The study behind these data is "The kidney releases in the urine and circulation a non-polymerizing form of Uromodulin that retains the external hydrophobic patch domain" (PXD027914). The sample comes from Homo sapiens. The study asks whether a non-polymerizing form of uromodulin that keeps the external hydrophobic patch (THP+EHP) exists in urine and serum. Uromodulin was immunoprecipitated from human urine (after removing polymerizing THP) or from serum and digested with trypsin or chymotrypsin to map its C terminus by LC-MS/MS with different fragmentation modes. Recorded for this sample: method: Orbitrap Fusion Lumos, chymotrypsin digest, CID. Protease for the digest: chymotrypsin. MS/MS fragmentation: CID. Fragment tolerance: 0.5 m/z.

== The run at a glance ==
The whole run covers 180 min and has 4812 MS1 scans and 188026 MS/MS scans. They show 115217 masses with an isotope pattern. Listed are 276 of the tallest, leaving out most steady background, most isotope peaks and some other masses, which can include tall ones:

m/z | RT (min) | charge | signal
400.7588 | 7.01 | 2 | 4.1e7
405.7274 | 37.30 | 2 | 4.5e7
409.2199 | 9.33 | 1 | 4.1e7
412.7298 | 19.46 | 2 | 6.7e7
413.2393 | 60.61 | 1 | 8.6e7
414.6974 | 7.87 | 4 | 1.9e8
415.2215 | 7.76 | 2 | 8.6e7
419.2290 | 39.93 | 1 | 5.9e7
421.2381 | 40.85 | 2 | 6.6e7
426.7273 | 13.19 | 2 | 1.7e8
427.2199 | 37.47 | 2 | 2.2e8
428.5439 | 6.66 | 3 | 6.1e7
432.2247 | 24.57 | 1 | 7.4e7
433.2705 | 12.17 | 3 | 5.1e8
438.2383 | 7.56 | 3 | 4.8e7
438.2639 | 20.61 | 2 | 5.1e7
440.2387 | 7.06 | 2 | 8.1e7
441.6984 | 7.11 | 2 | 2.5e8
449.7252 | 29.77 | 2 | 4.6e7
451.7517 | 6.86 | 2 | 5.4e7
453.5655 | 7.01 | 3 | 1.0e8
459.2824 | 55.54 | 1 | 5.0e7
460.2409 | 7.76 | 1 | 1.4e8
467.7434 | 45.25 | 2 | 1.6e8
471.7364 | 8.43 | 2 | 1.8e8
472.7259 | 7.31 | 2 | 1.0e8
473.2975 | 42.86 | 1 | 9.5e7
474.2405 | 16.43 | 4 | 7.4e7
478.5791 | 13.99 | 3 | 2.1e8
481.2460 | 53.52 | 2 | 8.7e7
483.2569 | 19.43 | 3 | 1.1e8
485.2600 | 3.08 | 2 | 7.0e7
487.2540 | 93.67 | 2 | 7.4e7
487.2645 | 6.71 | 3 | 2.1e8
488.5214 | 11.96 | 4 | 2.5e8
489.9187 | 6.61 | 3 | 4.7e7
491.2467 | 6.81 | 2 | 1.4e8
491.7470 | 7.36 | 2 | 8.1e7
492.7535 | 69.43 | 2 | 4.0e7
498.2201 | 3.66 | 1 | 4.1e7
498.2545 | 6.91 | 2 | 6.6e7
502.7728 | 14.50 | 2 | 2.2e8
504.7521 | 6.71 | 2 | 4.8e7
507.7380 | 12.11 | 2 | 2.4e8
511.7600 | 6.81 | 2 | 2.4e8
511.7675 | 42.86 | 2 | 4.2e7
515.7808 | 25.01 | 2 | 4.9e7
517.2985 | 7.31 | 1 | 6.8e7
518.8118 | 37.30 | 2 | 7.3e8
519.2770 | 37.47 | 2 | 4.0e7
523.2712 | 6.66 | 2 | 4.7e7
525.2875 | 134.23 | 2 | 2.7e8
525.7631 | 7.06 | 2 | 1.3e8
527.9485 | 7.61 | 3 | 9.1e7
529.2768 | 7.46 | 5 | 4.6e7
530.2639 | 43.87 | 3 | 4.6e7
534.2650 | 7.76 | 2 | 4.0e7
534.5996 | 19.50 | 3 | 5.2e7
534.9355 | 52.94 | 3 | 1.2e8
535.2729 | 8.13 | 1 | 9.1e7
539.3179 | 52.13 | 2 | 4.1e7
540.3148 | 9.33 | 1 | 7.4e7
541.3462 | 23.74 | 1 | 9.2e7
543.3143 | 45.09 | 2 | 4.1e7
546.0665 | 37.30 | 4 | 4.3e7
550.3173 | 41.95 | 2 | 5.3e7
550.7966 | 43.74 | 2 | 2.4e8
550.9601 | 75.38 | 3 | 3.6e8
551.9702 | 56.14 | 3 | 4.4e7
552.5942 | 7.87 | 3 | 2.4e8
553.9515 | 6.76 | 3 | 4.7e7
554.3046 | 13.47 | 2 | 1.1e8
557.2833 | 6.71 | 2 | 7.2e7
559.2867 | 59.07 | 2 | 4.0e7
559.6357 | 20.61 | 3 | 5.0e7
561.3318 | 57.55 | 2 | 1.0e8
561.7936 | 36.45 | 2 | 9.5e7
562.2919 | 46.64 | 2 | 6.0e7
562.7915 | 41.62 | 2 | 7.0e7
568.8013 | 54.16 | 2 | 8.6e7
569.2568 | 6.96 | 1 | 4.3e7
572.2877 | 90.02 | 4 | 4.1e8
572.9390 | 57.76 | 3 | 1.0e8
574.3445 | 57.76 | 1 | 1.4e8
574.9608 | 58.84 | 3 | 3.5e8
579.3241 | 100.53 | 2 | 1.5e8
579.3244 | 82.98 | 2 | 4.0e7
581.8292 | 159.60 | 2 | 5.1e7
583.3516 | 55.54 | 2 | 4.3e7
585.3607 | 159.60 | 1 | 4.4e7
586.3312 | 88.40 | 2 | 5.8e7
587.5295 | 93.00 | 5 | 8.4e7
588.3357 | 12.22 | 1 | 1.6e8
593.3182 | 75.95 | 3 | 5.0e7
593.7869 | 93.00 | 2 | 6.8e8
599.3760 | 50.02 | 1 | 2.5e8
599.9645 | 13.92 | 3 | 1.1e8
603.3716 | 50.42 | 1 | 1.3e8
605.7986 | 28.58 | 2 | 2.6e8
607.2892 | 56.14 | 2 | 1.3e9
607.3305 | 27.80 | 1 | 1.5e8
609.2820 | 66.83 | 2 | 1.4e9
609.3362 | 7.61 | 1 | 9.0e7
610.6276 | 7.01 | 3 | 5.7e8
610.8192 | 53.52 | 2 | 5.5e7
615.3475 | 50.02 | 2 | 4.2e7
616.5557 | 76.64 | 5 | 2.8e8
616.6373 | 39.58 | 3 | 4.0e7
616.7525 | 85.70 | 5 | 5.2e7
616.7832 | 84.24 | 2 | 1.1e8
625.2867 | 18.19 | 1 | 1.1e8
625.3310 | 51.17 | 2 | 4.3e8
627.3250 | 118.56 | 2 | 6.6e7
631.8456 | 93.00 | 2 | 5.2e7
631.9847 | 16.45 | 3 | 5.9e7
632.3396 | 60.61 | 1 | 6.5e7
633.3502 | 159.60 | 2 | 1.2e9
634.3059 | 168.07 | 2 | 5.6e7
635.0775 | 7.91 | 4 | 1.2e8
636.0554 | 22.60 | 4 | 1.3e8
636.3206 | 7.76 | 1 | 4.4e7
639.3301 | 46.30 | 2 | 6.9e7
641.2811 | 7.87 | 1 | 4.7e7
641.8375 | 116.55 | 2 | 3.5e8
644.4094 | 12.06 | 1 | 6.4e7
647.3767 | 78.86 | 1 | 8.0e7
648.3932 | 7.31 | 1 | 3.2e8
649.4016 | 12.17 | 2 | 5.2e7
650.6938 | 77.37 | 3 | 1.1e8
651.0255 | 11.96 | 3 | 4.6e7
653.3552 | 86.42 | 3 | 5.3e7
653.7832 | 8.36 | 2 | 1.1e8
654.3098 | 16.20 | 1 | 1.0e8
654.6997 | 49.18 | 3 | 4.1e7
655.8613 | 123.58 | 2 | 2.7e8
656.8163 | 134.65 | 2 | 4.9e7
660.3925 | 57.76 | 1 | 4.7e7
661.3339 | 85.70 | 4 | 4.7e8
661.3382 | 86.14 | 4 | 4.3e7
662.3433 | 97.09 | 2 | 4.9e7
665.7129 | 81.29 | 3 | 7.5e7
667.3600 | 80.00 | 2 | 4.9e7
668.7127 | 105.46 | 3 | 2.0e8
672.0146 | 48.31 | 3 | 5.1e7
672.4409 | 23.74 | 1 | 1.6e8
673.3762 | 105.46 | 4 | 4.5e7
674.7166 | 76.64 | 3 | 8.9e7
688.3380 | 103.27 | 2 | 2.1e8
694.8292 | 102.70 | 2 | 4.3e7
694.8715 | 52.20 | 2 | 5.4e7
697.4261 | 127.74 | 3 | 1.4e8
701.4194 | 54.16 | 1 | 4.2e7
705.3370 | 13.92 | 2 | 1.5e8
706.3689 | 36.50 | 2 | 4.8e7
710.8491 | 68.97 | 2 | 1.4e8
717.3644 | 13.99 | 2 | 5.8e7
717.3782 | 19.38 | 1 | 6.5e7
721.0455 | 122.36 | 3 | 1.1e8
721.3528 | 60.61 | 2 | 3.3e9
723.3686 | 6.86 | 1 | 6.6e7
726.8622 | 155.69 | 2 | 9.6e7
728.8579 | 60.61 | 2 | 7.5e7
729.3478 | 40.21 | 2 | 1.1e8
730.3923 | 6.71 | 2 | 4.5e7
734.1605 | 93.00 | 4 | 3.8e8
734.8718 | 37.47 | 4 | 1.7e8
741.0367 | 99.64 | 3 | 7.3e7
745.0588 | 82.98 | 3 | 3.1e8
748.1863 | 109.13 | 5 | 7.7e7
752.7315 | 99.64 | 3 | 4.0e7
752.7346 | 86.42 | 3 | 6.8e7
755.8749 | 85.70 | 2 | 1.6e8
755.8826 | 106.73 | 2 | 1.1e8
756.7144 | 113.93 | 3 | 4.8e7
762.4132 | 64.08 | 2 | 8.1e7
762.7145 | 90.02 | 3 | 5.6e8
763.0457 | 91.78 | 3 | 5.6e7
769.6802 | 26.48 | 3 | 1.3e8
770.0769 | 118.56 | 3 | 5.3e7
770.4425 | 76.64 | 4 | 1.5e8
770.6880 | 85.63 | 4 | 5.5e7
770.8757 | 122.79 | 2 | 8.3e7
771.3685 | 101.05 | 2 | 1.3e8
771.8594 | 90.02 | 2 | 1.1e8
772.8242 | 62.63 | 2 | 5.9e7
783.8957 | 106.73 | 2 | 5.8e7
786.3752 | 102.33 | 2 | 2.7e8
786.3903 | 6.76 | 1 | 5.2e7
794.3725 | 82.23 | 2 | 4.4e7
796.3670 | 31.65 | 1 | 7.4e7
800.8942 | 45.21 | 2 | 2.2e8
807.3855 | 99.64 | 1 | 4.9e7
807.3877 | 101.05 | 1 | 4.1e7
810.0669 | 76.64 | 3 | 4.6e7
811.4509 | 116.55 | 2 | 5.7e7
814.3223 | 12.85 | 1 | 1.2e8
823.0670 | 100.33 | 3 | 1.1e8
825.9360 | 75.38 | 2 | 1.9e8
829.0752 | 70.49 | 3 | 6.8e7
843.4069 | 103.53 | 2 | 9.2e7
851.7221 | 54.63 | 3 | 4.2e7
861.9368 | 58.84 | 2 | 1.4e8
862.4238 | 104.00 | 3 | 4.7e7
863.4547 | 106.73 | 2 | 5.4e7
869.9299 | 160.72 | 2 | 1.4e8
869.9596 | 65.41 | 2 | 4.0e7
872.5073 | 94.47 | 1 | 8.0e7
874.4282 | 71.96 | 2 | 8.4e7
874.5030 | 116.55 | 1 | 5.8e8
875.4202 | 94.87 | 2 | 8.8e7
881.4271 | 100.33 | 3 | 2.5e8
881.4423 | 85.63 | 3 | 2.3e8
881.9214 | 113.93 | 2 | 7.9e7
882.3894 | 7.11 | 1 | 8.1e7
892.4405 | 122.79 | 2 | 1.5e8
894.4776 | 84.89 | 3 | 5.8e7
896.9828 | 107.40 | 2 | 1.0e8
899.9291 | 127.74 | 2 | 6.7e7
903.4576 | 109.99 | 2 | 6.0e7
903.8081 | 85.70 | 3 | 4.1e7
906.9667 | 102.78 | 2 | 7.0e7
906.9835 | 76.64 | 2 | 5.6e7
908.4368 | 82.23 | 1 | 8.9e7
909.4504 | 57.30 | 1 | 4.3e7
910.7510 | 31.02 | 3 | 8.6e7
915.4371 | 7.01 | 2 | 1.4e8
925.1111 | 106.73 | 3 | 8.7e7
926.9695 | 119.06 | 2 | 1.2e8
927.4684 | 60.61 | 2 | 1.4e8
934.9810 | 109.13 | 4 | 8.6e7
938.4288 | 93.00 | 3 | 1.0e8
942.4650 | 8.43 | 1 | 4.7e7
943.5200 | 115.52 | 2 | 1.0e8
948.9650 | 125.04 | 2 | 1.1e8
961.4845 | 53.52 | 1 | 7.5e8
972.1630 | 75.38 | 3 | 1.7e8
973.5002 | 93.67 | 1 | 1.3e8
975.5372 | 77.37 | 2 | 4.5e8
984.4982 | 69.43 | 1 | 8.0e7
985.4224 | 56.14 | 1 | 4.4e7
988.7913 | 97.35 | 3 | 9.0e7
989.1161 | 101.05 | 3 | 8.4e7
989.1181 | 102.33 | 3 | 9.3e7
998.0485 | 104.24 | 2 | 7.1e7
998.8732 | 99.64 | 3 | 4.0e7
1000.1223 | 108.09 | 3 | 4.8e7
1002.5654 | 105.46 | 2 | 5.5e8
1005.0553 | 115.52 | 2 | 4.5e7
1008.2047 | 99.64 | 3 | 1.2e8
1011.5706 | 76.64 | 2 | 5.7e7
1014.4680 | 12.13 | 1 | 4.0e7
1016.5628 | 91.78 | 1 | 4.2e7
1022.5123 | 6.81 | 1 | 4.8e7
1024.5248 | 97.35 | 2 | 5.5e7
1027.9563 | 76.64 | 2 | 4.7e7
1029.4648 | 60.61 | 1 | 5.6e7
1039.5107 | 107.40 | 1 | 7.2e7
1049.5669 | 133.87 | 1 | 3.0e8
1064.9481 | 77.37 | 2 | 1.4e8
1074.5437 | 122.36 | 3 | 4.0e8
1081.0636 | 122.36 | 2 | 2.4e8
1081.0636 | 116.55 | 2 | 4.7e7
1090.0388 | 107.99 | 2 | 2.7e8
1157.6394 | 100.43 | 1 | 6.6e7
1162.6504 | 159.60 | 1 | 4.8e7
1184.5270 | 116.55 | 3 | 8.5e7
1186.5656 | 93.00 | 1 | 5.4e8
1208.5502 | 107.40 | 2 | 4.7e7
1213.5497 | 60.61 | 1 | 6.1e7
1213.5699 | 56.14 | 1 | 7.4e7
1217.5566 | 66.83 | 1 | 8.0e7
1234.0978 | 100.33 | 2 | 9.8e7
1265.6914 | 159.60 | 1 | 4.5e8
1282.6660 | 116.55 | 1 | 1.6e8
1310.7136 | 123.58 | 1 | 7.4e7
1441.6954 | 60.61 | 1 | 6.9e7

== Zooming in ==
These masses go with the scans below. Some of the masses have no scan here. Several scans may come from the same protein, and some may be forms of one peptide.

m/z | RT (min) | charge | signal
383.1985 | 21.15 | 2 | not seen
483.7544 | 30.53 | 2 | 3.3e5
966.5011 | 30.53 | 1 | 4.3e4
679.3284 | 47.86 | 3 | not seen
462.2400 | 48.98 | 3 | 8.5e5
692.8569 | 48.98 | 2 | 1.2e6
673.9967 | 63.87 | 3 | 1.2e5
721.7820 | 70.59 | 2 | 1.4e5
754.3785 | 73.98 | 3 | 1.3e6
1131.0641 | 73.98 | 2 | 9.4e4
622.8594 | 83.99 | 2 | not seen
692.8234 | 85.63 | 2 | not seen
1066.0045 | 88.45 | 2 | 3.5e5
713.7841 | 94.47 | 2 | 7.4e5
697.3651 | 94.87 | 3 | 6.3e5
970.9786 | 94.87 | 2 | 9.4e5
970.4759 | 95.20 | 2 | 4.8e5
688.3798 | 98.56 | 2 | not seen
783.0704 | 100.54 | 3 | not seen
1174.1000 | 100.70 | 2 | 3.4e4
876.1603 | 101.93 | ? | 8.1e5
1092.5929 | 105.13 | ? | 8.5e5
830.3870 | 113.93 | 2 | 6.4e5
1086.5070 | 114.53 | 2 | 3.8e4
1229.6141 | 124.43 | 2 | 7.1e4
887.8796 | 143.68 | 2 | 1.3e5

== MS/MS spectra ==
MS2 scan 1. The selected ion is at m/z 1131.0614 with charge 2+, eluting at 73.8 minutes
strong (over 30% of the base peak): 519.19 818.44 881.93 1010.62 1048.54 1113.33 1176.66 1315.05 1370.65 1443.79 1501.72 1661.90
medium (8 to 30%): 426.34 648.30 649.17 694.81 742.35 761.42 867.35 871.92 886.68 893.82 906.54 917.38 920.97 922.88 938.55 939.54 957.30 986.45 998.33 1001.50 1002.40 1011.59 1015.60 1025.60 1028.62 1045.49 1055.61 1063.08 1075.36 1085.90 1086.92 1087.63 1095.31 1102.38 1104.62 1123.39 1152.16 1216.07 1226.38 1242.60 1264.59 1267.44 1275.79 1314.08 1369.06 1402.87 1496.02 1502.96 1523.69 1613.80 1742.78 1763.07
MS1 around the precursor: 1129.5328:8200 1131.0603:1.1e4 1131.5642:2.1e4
Peak labels: 519.19 y5; 648.30 y6; 761.42 y7; 818.44 y8; 917.38 y9; 1048.54 y10; 1176.66 y11; 1275.79 y12; 1501.72 y14; 1661.90 y15; 1763.07 y16; 881.93 y16(2+); 1010.62 y19(2+); 986.45 b9; 1443.79 b13; 1613.80 b15; 1742.78 b16; 742.35 b7-H2O; 1001.50 b19(2+) or y19-H2O(2+)
Call: LQAADTC(cam)PEVKMVGLEGSDKL
Probability correct: 0.99
Protein: Ficolin-2 (FCN2, Q15485)

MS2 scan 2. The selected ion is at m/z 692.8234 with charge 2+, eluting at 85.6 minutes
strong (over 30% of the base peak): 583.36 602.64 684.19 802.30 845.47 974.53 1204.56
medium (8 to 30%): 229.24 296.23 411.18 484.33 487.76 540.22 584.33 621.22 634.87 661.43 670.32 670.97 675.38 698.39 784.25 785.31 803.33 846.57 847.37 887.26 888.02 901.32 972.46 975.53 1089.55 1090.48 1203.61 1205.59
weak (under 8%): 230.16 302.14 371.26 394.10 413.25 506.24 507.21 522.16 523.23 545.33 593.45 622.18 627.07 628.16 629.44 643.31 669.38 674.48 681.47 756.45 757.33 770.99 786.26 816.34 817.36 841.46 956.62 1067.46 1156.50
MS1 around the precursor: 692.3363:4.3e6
Peak labels: 296.23 y2; 411.18 y3; 540.22 y4; 802.30 y6; 901.32 y7; 371.26 b3; 484.33 b4; 583.36 b5; 698.39 b6; 845.47 b7; 974.53 b8; 487.76 b8(2+); 1089.55 b9; 545.33 b9(2+); 1203.61 b10; 602.64 b10(2+); 394.10 y3-NH3; 522.16 y4-H2O; 669.38 y5-H2O; 784.25 y6-H2O; 785.31 y6-NH3; 681.47 b6-NH3; 956.62 b8-H2O; 670.32 y5-NH3 or a6; 684.19 parent-H2O(2+); 584.33 b5+i; 786.26 y6-NH3+i; 803.33 y6+i; 846.57 b7+i; 975.53 b8+i; 1090.48 b9+i
Call: RVDLVDFEDNY
Probability correct: 0.99
Protein: Ficolin-2 (FCN2, Q15485)

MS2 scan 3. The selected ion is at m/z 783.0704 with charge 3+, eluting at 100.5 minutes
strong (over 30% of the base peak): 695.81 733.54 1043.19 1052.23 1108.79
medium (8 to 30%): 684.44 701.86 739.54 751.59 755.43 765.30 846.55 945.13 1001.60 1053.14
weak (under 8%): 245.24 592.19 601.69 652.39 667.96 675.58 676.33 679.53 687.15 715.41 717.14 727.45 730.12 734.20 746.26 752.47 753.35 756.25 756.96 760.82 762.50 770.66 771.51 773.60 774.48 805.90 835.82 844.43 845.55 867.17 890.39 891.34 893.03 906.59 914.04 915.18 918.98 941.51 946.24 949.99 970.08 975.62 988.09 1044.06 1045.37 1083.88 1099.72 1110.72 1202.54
Peak labels: 245.24 y2; 846.55 y8; 975.62 y9; 915.18 y17(2+); 844.43 b8; 1202.54 b11; 751.59 b14(2+); 945.13 b18(2+); 1001.60 b19(2+); 1052.23 b20(2+); 701.86 b20(3+); 1108.79 b21(2+); 739.54 b21(3+); 684.44 y6-H2O; 1043.19 b20-H2O(2+); 733.54 b21-H2O(3+); 845.55 b8+i
Call: AADTC(cam)PEVKMVGLEGSDKLTIL
Probability correct: 0.90
Protein: Ficolin-2 (FCN2, Q15485)

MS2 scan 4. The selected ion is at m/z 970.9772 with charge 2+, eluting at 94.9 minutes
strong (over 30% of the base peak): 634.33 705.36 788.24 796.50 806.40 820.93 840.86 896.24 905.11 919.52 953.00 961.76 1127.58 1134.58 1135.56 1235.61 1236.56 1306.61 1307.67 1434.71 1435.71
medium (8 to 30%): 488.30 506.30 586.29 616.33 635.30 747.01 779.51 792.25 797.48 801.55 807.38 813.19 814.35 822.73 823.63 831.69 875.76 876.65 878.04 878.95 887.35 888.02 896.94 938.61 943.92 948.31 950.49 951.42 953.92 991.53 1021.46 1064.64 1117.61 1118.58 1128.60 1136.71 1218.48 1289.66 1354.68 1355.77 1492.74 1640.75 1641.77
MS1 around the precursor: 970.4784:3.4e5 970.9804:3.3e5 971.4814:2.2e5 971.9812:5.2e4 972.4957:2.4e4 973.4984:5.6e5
Peak labels: 506.30 y5; 634.33 y6; 705.36 y7; 806.40 y8; 919.52 y9; 1127.58 y11; 1641.77 y16; 878.04 y17(2+); 586.29 b5; 814.35 b7; 951.42 b8; 1307.67 b12; 1492.74 b14; 747.01 b14(2+); 488.30 y5-H2O; 616.33 y6-H2O; 1117.61 b10-H2O; 1118.58 b10-NH3; 1289.66 b12-H2O; 961.76 parent-H2O(2+); 635.30 y6+i; 807.38 y8+i; 1128.60 y11+i
Call: WLGNDN(deam)IHALTAQGTSEL
Probability correct: 0.45
Competing matches: WLGN(deam)DNIHALTAQGTSEL (prob. 0.15); WLGNDNIHALTAQGTSEL via the M+1 peak (prob. 0.10); something unlisted (prob. 0.30)
Protein: Ficolin-2 (FCN2, Q15485), if the peptide is right

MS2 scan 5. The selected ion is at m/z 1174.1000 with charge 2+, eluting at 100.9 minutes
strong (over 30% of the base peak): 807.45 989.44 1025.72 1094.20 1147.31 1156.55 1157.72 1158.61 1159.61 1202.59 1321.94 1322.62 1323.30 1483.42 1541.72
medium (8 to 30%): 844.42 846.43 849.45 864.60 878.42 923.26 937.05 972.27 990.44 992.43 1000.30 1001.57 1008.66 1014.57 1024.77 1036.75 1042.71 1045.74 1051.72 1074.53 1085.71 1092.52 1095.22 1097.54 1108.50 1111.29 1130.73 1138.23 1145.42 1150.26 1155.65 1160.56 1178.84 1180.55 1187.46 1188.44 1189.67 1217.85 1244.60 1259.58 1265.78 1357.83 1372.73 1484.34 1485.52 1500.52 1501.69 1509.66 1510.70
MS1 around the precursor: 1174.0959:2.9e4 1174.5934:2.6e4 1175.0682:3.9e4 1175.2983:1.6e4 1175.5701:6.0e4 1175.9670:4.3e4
Same neutral mass as scan 3, at another charge and at about the same time. Shared peaks include scan 3's b8, b11 and y8.
Peak labels: 846.43 y8; 1244.60 y12; 1045.74 y19(2+); 844.42 b8; 972.27 b9; 1202.59 b11; 1259.58 b12; 1372.73 b13; 1501.69 b14
Call: AADTC(cam)PEVKMVGLEGSDKLTIL
Probability correct: 0.99
Protein: Ficolin-2 (FCN2, Q15485)

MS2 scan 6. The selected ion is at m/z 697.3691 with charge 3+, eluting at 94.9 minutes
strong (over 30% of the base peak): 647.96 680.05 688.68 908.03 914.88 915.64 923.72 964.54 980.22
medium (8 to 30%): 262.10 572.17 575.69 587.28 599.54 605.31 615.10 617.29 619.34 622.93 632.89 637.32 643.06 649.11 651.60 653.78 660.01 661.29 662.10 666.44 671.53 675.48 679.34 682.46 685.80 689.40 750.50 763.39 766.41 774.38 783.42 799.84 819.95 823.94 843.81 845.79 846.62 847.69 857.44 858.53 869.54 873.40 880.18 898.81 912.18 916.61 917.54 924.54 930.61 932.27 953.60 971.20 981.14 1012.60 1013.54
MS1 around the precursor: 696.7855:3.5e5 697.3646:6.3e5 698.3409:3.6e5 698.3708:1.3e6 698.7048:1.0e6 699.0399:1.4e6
Relative to scan 3, the neutral mass is about 257.10 Da lighter. The peaks in common include that scan's y8 and y17(2+). Moved by the same mass, divided by the ion's charge: that scan's b20(2+) to 923.72 (b17(2+) here), b21(2+) to 980.22 (b18(2+) here).
Peak labels: 846.62 y8; 688.68 y13(2+); 914.88 y17(2+); 262.10 b2; 651.60 b12(2+); 923.72 b17(2+); 980.22 b18(2+); 587.28 b5 or y5; 622.93 b11(2+) or y12(2+)
Call: TC(cam)PEVKMVGLEGSDKLTIL
Probability correct: 0.99
Protein: Ficolin-2 (FCN2, Q15485)

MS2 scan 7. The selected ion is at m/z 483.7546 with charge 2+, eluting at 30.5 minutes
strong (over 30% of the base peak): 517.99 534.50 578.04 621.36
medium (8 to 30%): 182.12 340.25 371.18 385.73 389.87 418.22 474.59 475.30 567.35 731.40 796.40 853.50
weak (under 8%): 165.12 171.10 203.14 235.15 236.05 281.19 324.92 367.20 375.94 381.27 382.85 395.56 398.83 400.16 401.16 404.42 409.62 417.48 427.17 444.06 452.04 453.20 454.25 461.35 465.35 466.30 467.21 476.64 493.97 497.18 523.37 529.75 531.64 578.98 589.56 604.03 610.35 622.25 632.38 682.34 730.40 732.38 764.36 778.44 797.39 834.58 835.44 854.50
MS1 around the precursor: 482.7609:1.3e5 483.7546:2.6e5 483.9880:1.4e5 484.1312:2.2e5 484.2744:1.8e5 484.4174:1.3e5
Peak labels: 203.14 y2; 340.25 y3; 453.20 y4; 567.35 y5; 682.34 y6; 796.40 y7; 853.50 y8; 171.10 b2; 400.16 b4; 764.36 b7; 778.44 y7-H2O; 389.87 y7-H2O(2+); 497.18 b5-NH3; 610.35 b6-NH3; 418.22 b8(2+) or y8-H2O(2+); 474.59 parent-H2O(2+); 401.16 b4+i; 797.39 y7+i; 854.50 y8+i
Call: LGNDNIHAL
Probability correct: 0.99
Protein: Ficolin-2 (FCN2, Q15485) (or a close relative)

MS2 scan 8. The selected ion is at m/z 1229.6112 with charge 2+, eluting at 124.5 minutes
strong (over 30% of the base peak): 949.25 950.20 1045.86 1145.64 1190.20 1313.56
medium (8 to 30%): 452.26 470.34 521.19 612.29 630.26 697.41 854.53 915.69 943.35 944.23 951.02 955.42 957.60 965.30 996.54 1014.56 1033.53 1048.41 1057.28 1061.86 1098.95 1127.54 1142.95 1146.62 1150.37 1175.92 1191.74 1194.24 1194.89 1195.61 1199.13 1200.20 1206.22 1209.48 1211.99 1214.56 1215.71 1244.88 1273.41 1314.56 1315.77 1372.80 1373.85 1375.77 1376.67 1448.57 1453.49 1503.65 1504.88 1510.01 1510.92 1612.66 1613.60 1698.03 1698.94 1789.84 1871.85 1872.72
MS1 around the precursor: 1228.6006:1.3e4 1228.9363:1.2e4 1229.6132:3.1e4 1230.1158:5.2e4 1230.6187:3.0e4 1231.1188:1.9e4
Compared with scan 5, this peptide measures about 111.02 Da heavier. The peaks in common include that scan's y12 and y19(2+). Shifted by that mass: that scan's b8 to 955.42 (b9 here), b11 to 1313.56 (b12 here), b14 to 1612.66 (b15 here).
Peak labels: 1145.64 y11; 1244.88 y12; 1375.77 y13; 1503.65 y14; 1045.86 y19(2+); 470.34 b5; 630.26 b6; 955.42 b9; 1214.56 b11; 1313.56 b12; 1612.66 b15; 1871.85 b18; 957.60 y9-H2O; 1127.54 y11-H2O; 452.26 b5-H2O; 612.29 b6-H2O; 1146.62 y11+i; 1215.71 b11+i; 1314.56 b12+i; 1613.60 b15+i; 1872.72 b18+i
Call: (pyro)-QAADTC(cam)PEVKMVGLEGSDKLTIL
Probability correct: 0.90
Protein: Ficolin-2 (FCN2, Q15485)

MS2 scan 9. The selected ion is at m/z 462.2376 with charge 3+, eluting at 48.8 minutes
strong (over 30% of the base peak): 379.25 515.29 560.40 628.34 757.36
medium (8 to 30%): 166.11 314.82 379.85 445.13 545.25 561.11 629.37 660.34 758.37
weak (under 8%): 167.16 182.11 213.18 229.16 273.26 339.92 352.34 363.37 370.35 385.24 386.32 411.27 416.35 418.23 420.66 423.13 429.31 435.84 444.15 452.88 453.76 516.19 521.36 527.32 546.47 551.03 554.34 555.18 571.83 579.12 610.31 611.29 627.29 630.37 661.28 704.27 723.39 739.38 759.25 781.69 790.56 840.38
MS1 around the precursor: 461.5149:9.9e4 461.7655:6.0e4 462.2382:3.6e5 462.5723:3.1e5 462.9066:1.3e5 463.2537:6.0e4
Peak labels: 545.25 y4; 660.34 y5; 757.36 y6; 379.25 y6(2+); 435.84 y7(2+); 515.29 b4; 628.34 b5; 314.82 b5(2+); 363.37 b6(2+); 420.66 b7(2+); 739.38 y6-H2O; 370.35 y6-H2O(2+); 610.31 b5-H2O; 516.19 b4+i; 611.29 b5-H2O+i; 629.37 b5+i; 661.28 y5+i; 758.37 y6+i
Call: HTIYLPDC(cam)RPL
Probability correct: 0.90
Protein: Ficolin-2 (FCN2, Q15485) (or a close relative)

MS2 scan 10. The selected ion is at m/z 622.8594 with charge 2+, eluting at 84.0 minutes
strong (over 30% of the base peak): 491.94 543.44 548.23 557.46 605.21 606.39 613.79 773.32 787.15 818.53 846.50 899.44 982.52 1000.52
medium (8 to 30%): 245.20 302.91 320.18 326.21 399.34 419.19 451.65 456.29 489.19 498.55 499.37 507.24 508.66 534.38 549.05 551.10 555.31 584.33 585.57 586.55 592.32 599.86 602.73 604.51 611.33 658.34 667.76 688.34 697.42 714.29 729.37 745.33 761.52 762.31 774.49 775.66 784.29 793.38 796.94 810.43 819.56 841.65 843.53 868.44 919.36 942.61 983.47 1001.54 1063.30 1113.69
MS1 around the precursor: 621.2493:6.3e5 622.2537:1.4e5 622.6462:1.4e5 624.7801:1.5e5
Relative to scan 3, the neutral mass is about 1102.49 Da lighter. Recurring here: scan 3's y2 and y8. Moved by the same mass, divided by the ion's charge: that scan's b21(2+) to 557.46 (b11(2+) here).
Peak labels: 245.20 y2; 846.50 y8; 399.34 b4; 456.29 b5; 658.34 b7; 899.44 b9; 1000.52 b10; 1113.69 b11; 557.46 b11(2+); 982.52 b10-H2O; 613.79 parent-H2O(2+); 1001.54 b10+i
Call: VGLEGSDKLTIL
Probability correct: 0.99
Protein: Ficolin-2 (FCN2, Q15485) (or a close relative)

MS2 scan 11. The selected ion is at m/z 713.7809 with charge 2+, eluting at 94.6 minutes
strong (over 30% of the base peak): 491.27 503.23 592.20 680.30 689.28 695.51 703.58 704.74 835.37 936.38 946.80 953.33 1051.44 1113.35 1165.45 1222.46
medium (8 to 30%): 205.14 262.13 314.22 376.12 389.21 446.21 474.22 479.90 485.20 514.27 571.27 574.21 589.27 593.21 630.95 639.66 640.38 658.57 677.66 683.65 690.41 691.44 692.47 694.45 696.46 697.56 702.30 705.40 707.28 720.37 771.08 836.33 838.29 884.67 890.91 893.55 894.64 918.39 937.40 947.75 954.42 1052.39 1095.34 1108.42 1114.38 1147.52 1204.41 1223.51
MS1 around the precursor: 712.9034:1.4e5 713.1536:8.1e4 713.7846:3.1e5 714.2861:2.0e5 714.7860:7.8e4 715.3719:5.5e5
Peak labels: 205.14 y1; 262.13 y2; 376.12 y4; 491.27 y5; 592.20 y6; 707.28 y7; 838.29 y8; 953.33 y9; 1113.35 y10; 314.22 b3; 474.22 b4; 589.27 b5; 720.37 b6; 835.37 b7; 936.38 b8; 1051.44 b9; 1108.42 b10; 1165.45 b11; 1222.46 b12; 574.21 y6-H2O; 1095.34 y10-H2O; 571.27 b5-H2O; 702.30 b6-H2O; 918.39 b8-H2O; 1147.52 b11-H2O; 1204.41 b12-H2O; 446.21 a4; 593.21 y6+i; 836.33 b7+i; 937.40 b8+i; 954.42 y9+i; 1052.39 b9+i; 1114.38 y10+i; 1223.51 b12+i
Call: TVLC(cam)DMDTDGGGW
Probability correct: 0.90
Protein: Ficolin-2 (FCN2, Q15485) (or a close relative)

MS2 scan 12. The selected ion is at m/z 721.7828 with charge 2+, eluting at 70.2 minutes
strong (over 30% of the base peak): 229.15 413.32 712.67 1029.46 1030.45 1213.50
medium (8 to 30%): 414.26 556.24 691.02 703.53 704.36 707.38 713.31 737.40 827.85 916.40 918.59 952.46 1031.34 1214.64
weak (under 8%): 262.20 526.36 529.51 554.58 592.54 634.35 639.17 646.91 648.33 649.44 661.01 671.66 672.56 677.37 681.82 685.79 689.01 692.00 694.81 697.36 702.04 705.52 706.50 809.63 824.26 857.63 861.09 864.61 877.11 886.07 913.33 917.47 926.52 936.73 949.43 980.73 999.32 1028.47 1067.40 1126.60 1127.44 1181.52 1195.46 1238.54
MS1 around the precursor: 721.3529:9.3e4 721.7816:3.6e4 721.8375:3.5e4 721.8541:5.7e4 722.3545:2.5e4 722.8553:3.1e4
Against scan 11, this peptide measures about 16.00 Da heavier. The peaks in common include scan 11's y2 and y7. Shifted by that mass: that scan's b8 to 952.46, b9 to 1067.40, b11 to 1181.52, b12 to 1238.54.
Peak labels: 262.20 y2; 707.38 y7; 952.46 b8; 1067.40 b9; 1181.52 b11; 1238.54 b12; 712.67 parent-H2O(2+)
Call: TVLC(cam)DM(ox)DTDGGGW
Probability correct: 0.90
Protein: Ficolin-2 (FCN2, Q15485) (or a close relative)

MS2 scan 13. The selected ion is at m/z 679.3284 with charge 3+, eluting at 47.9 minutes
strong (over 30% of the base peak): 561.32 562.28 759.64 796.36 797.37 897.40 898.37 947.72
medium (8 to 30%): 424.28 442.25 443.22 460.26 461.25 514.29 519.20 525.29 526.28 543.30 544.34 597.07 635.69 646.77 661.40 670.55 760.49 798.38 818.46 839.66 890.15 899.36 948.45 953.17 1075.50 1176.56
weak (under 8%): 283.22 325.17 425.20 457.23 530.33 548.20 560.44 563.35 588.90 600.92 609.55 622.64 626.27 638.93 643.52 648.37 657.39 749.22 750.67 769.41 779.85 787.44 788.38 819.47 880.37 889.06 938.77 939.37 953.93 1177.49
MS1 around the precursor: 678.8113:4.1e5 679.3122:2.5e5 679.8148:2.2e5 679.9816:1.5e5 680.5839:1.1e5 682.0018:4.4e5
Peak labels: 648.37 y6; 818.46 y8; 597.07 y11(2+); 646.77 y12(2+); 839.66 y15(2+); 890.15 y16(2+); 947.72 y17(2+); 560.44 b10(2+); 889.06 b17(2+); 953.17 b18(2+); 635.69 b18(3+); 600.92 b11-H2O(2+); 519.20 y5 or b5; 759.64 y14(2+) or b14(2+); 819.47 y8+i
Call: AADTC(cam)PEVKM(ox)VGLEGSDKL
Probability correct: 0.99
Protein: Ficolin-2 (FCN2, Q15485)

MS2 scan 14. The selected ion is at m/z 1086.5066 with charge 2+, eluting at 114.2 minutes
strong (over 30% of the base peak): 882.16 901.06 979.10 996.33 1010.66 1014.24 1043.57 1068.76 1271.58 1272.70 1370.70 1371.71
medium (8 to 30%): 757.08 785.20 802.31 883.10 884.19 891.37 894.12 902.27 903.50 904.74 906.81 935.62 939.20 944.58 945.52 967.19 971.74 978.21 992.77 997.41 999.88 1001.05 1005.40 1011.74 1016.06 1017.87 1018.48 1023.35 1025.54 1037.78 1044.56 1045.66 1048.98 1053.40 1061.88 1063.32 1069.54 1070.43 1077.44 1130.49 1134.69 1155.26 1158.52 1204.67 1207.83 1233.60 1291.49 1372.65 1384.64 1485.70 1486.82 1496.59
Compared with scan 2, the neutral mass is about 787.37 Da heavier. Recurring here: that scan's y6 and y7. Moved by the same mass: that scan's b3 to 1158.52 (b11 here), b4 to 1271.58 (b12 here), b5 to 1370.70 (b13 here), b6 to 1485.70 (b14 here).
Peak labels: 802.31 y6; 901.06 y7; 1014.24 y8; 1384.64 y11; 944.58 b9; 1043.57 b10; 1158.52 b11; 1271.58 b12; 1370.70 b13; 1485.70 b14; 785.20 y6-NH3; 1025.54 b10-H2O; 1077.44 parent-H2O(2+); 945.52 b9+i; 1044.56 b10+i; 1371.71 b13+i; 1486.82 b14+i
Call: TAQGTSELRVDLVDFEDNY
Probability correct: 0.99
Protein: Ficolin-2 (FCN2, Q15485)

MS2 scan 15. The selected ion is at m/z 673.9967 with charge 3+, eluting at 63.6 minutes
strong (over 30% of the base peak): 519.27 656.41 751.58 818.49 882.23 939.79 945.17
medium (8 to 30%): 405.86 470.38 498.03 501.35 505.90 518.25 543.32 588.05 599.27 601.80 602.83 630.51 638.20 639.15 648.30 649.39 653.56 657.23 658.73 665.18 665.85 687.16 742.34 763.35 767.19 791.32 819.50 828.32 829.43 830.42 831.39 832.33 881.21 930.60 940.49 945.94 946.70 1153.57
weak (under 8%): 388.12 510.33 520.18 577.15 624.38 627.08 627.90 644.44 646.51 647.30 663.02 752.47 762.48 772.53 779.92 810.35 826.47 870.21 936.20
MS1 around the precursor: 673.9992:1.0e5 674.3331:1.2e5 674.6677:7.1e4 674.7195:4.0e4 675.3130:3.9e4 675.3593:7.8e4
Against scan 13, this peptide measures about 16.00 Da lighter. The peaks in common include that scan's y6 and y8. Moved by the same mass, divided by the ion's charge: that scan's b17(2+) to 881.21, b18(2+) to 945.17, y15(2+) to 831.39, y16(2+) to 882.23, y17(2+) to 939.79.
Peak labels: 648.30 y6; 818.49 y8; 831.39 y15(2+); 882.23 y16(2+); 939.79 y17(2+); 601.80 b11(2+); 687.16 b13(2+); 779.92 b15(2+); 881.21 b17(2+); 945.17 b18(2+); 826.47 b8-H2O; 543.32 b10-H2O(2+); 936.20 b18-H2O(2+); 519.27 y5 or b5; 630.51 b12(2+) or b18(3+); 751.58 y14(2+) or b14(2+); 819.50 y8+i
Call: AADTC(cam)PEVKMVGLEGSDKL
Probability correct: 0.99
Protein: Ficolin-2 (FCN2, Q15485)

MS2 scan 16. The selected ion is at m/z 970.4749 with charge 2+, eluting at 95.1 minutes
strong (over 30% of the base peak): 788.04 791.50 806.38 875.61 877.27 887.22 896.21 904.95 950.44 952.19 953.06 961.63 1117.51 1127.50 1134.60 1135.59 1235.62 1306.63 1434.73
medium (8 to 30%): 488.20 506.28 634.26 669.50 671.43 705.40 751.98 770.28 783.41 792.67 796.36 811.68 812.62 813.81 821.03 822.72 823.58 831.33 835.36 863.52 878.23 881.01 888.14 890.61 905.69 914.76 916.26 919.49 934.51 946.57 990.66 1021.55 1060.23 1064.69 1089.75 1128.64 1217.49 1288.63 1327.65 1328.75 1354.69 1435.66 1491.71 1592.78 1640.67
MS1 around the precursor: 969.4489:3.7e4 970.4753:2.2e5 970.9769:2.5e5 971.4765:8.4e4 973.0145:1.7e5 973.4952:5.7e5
Peak labels: 506.28 y5; 634.26 y6; 705.40 y7; 806.38 y8; 919.49 y9; 990.66 y10; 1127.50 y11; 1354.69 y13; 1640.67 y16; 821.03 y16(2+); 950.44 b8; 1021.55 b9; 1134.60 b10; 1235.62 b11; 1306.63 b12; 1434.73 b13; 1491.71 b14; 1592.78 b15; 904.95 b17(2+); 488.20 y5-H2O; 796.36 b7-NH3; 1117.51 b10-NH3; 1288.63 b12-H2O; 961.63 parent-H2O(2+); 1128.64 y11+i; 1135.59 b10+i; 1435.66 b13+i
Call: WLGNDNIHALTAQGTSEL
Probability correct: 0.90
Protein: Ficolin-2 (FCN2, Q15485)

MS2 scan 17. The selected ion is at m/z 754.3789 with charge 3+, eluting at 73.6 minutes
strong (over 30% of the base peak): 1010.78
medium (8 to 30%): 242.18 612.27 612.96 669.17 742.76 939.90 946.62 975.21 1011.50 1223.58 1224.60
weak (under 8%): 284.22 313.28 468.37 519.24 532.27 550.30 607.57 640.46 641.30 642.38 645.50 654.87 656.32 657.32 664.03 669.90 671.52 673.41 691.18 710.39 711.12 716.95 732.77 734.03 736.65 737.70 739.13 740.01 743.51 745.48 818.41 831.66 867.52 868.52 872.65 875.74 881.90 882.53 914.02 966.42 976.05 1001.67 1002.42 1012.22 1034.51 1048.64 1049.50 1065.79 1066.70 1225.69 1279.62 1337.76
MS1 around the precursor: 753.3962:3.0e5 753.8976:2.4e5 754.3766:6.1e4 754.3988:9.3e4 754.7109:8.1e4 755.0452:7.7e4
The same neutral mass as scan 1, in a different charge state and at about the same time. Recurring here: scan 1's y5, y8, y10, y16(2+) and y19(2+).
Peak labels: 519.24 y5; 818.41 y8; 1048.64 y10; 831.66 y15(2+); 881.90 y16(2+); 939.90 y17(2+); 975.21 y18(2+); 1010.78 y19(2+); 242.18 b2; 313.28 b3; 1049.50 y10+i
Call: LQAADTC(cam)PEVKMVGLEGSDKL
Probability correct: 0.99
Protein: Ficolin-2 (FCN2, Q15485)

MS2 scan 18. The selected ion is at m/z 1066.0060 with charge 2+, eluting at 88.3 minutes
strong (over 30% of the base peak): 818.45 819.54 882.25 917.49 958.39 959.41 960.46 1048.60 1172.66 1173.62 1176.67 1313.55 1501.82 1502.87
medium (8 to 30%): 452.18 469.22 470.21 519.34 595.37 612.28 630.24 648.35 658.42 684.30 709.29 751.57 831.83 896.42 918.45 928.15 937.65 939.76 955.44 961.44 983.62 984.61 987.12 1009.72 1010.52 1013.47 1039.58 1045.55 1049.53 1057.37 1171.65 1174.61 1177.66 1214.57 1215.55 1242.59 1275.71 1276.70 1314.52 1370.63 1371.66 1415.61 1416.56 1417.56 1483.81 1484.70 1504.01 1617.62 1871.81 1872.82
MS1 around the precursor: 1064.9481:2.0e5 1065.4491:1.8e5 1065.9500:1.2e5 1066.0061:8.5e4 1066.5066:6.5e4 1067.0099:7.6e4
Compared with scan 8, this peptide measures about 327.21 Da lighter. The peaks in common include that scan's b5, b6, b9, b11, b12 and b18. Shifted by that mass, divided by the ion's charge: scan 8's y11 to 818.45 (y8 here), y12 to 917.49 (y9 here), y13 to 1048.60 (y10 here), y14 to 1176.67 (y11 here), y19(2+) to 882.25 (y16(2+) here).
Peak labels: 519.34 y5; 648.35 y6; 818.45 y8; 917.49 y9; 1048.60 y10; 1176.67 y11; 1275.71 y12; 1501.82 y14; 751.57 y14(2+); 882.25 y16(2+); 939.76 y17(2+); 470.21 b5; 630.24 b6; 955.44 b9; 1214.57 b11; 1313.55 b12; 1370.63 b13; 1871.81 b18; 452.18 b5-H2O; 612.28 b6-H2O; 709.29 b7-H2O; 1483.81 b14 or y14-H2O; 819.54 y8+i; 918.45 y9+i; 1049.53 y10+i; 1177.66 y11+i; 1215.55 b11+i; 1276.70 y12+i; 1314.52 b12+i; 1371.66 b13+i; 1502.87 y14+i; 1872.82 b18+i
Call: (pyro)-QAADTC(cam)PEVKMVGLEGSDKL
Probability correct: 0.99
Protein: Ficolin-2 (FCN2, Q15485)

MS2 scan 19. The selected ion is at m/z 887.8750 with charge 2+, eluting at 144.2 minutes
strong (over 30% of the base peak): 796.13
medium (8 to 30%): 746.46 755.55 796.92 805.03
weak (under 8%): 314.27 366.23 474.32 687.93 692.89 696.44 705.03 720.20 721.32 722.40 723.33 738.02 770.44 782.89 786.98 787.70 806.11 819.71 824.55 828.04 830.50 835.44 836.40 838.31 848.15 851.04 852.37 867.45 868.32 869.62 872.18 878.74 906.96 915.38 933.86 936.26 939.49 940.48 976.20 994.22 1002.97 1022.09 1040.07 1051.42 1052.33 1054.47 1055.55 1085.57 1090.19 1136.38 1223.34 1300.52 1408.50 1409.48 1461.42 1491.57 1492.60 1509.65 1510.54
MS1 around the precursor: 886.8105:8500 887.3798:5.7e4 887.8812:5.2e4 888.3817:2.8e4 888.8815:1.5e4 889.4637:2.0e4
Peak labels: 366.23 y3; 723.33 y7; 838.31 y8; 939.49 y9; 1054.47 y10; 314.27 b3; 474.32 b4; 720.20 b6; 835.44 b7; 936.26 b8; 1051.42 b9; 1408.50 b13; 1509.65 b14; 1491.57 b14-H2O; 721.32 b6+i; 836.40 b7+i; 940.48 y9+i; 1409.48 b13+i; 1492.60 b14-H2O+i
Call: TVLC(cam)DMDTDGGGWTVF via the M+1 peak
Probability correct: 0.99
Protein: Ficolin-2 (FCN2, Q15485) (or a close relative)

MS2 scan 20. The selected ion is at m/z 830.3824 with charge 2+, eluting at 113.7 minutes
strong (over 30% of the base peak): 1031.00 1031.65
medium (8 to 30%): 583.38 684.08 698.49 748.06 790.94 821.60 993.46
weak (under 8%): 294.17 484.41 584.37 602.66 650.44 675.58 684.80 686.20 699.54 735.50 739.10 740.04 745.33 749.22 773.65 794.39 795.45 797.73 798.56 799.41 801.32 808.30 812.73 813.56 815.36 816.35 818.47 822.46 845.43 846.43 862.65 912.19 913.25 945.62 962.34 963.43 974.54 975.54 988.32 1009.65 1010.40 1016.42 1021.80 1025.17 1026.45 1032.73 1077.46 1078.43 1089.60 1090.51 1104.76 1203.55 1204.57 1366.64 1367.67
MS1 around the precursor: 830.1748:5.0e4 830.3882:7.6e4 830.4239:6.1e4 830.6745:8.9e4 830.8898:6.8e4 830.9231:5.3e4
Relative to scan 2, the neutral mass is about 275.12 Da heavier. The peaks in common include scan 2's b4, b5, b6, b7, b8, b9 and b10. Moved by the same mass: scan 2's y3 to 686.20 (y5 here), y4 to 815.36 (y6 here), y6 to 1077.46 (y8 here).
Peak labels: 294.17 y2; 686.20 y5; 815.36 y6; 962.34 y7; 1077.46 y8; 484.41 b4; 583.38 b5; 698.49 b6; 845.43 b7; 974.54 b8; 1089.60 b9; 1203.55 b10; 1366.64 b11; 684.08 b11(2+); 748.06 b12(2+); 821.60 parent-H2O(2+); 584.37 b5+i; 699.54 b6+i; 846.43 b7+i; 963.43 y7+i; 975.54 b8+i; 1078.43 y8+i; 1090.51 b9+i; 1204.57 b10+i; 1367.67 b11+i
Call: RVDLVDFEDNYQF
Probability correct: 0.90
Protein: Ficolin-2 (FCN2, Q15485)

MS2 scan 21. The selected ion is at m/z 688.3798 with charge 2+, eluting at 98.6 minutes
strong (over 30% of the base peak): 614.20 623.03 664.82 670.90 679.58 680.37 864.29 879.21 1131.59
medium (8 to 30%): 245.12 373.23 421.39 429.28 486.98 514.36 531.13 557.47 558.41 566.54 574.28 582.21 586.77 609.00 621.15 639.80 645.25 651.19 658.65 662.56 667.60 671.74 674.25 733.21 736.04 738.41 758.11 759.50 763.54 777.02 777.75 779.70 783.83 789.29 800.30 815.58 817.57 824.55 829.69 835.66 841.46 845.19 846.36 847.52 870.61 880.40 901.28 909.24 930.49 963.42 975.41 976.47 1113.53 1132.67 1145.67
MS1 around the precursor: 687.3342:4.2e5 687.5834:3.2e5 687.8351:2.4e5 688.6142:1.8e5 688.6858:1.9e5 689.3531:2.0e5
Against scan 10, the neutral mass is about 131.04 Da heavier. The peaks in common include that scan's y2 and y8. Shifted by that mass: that scan's b10 to 1131.59 (b11 here).
Peak labels: 245.12 y2; 846.36 y8; 975.41 y9; 1145.67 y11; 674.25 b7; 1131.59 b11; 1113.53 b11-H2O; 623.03 y12(2+) or b12(2+); 789.29 y7 or b8; 679.58 parent-H2O(2+); 847.52 y8+i; 1132.67 b11+i
Call: MVGLEGSDKLTIL
Probability correct: 0.98
Protein: Ficolin-2 (FCN2, Q15485)

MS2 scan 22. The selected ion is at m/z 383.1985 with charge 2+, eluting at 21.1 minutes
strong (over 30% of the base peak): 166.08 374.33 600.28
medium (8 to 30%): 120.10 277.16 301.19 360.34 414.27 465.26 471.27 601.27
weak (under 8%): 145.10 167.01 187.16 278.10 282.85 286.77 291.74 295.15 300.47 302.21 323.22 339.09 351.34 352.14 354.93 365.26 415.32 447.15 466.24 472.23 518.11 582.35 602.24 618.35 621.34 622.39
Peak labels: 166.08 y1; 295.15 y2; 352.14 y3; 465.26 y4; 621.34 y5; 301.19 b3; 414.27 b4; 471.27 b5; 600.28 b6; 277.16 y2-H2O; 374.33 parent-H2O(2+); 120.10 immonium F; 415.32 b4+i; 466.24 y4+i; 472.23 b5+i; 601.27 b6+i; 622.39 y5+i
Call: GSRLGEF
Probability correct: 0.99
Protein: Ficolin-2 (FCN2, Q15485)

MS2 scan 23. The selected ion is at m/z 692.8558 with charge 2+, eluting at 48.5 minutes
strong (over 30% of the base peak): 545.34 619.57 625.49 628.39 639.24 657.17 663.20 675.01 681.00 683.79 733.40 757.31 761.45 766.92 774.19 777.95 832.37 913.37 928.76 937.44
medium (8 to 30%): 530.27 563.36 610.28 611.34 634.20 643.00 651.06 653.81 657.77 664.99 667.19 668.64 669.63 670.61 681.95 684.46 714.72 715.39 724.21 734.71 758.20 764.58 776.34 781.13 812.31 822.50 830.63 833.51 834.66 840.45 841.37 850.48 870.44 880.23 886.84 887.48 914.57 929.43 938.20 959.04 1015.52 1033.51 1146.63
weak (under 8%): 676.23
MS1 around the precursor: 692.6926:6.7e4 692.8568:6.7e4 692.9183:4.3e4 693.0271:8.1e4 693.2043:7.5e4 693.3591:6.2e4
The same neutral mass as scan 9, at another charge and at about the same time. The peaks in common include that scan's b5, y4 and y6.
Peak labels: 545.34 y4; 757.31 y6; 870.44 y7; 1033.51 y8; 1146.63 y9; 628.39 b5; 840.45 b7; 610.28 b5-H2O; 822.50 b7-H2O; 683.79 parent-H2O(2+); 758.20 y6+i; 841.37 b7+i
Call: HTIYLPDC(cam)RPL
Probability correct: 0.99
Protein: Ficolin-2 (FCN2, Q15485) (or a close relative)

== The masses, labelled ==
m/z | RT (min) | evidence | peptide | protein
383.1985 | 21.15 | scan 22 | GSRLGEF | FCN2
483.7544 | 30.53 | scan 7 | LGNDNIHAL | FCN2 (or a close relative)
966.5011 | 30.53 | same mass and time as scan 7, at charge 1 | LGNDNIHAL | FCN2 (or a close relative)
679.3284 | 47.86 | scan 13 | AADTC(cam)PEVKM(ox)VGLEGSDKL | FCN2
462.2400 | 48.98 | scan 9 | HTIYLPDC(cam)RPL | FCN2 (or a close relative)
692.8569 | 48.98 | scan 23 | HTIYLPDC(cam)RPL | FCN2 (or a close relative)
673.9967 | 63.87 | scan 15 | AADTC(cam)PEVKMVGLEGSDKL | FCN2
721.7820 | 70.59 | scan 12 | TVLC(cam)DM(ox)DTDGGGW | FCN2 (or a close relative)
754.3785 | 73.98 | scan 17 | LQAADTC(cam)PEVKMVGLEGSDKL | FCN2
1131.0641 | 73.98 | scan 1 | LQAADTC(cam)PEVKMVGLEGSDKL | FCN2
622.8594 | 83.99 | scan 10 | VGLEGSDKLTIL | FCN2 (or a close relative)
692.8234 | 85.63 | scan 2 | RVDLVDFEDNY | FCN2
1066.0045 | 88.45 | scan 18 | (pyro)-QAADTC(cam)PEVKMVGLEGSDKL | FCN2
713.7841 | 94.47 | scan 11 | TVLC(cam)DMDTDGGGW | FCN2 (or a close relative)
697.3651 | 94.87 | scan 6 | TC(cam)PEVKMVGLEGSDKLTIL | FCN2
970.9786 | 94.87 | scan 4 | WLGNDN(deam)IHALTAQGTSEL (only a guess) | FCN2, if the peptide is right
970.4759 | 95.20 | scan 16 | WLGNDNIHALTAQGTSEL | FCN2
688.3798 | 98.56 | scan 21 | MVGLEGSDKLTIL | FCN2
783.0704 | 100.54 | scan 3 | AADTC(cam)PEVKMVGLEGSDKLTIL | FCN2
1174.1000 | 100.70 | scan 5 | AADTC(cam)PEVKMVGLEGSDKLTIL | FCN2
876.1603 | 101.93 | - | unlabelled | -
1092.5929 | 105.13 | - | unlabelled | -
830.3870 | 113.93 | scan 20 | RVDLVDFEDNYQF | FCN2
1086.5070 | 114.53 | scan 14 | TAQGTSELRVDLVDFEDNY | FCN2
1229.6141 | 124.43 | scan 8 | (pyro)-QAADTC(cam)PEVKMVGLEGSDKLTIL | FCN2
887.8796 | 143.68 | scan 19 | TVLC(cam)DMDTDGGGWTVF via the M+1 peak | FCN2 (or a close relative)

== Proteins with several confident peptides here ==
- Scans 1, 2, 3, 5, 6, 7, 8, 9, 10, 11, 12, 13, 14, 15, 16, 17, 18, 19, 20, 21, 22 and 23: 17 peptides of Ficolin-2 (FCN2, Q15485). These scans cover residues 26-49, 119-145 and 167-204 of its 313 residues. 5 of the peptides could also come from a close relative. Scan 4 may belong here too.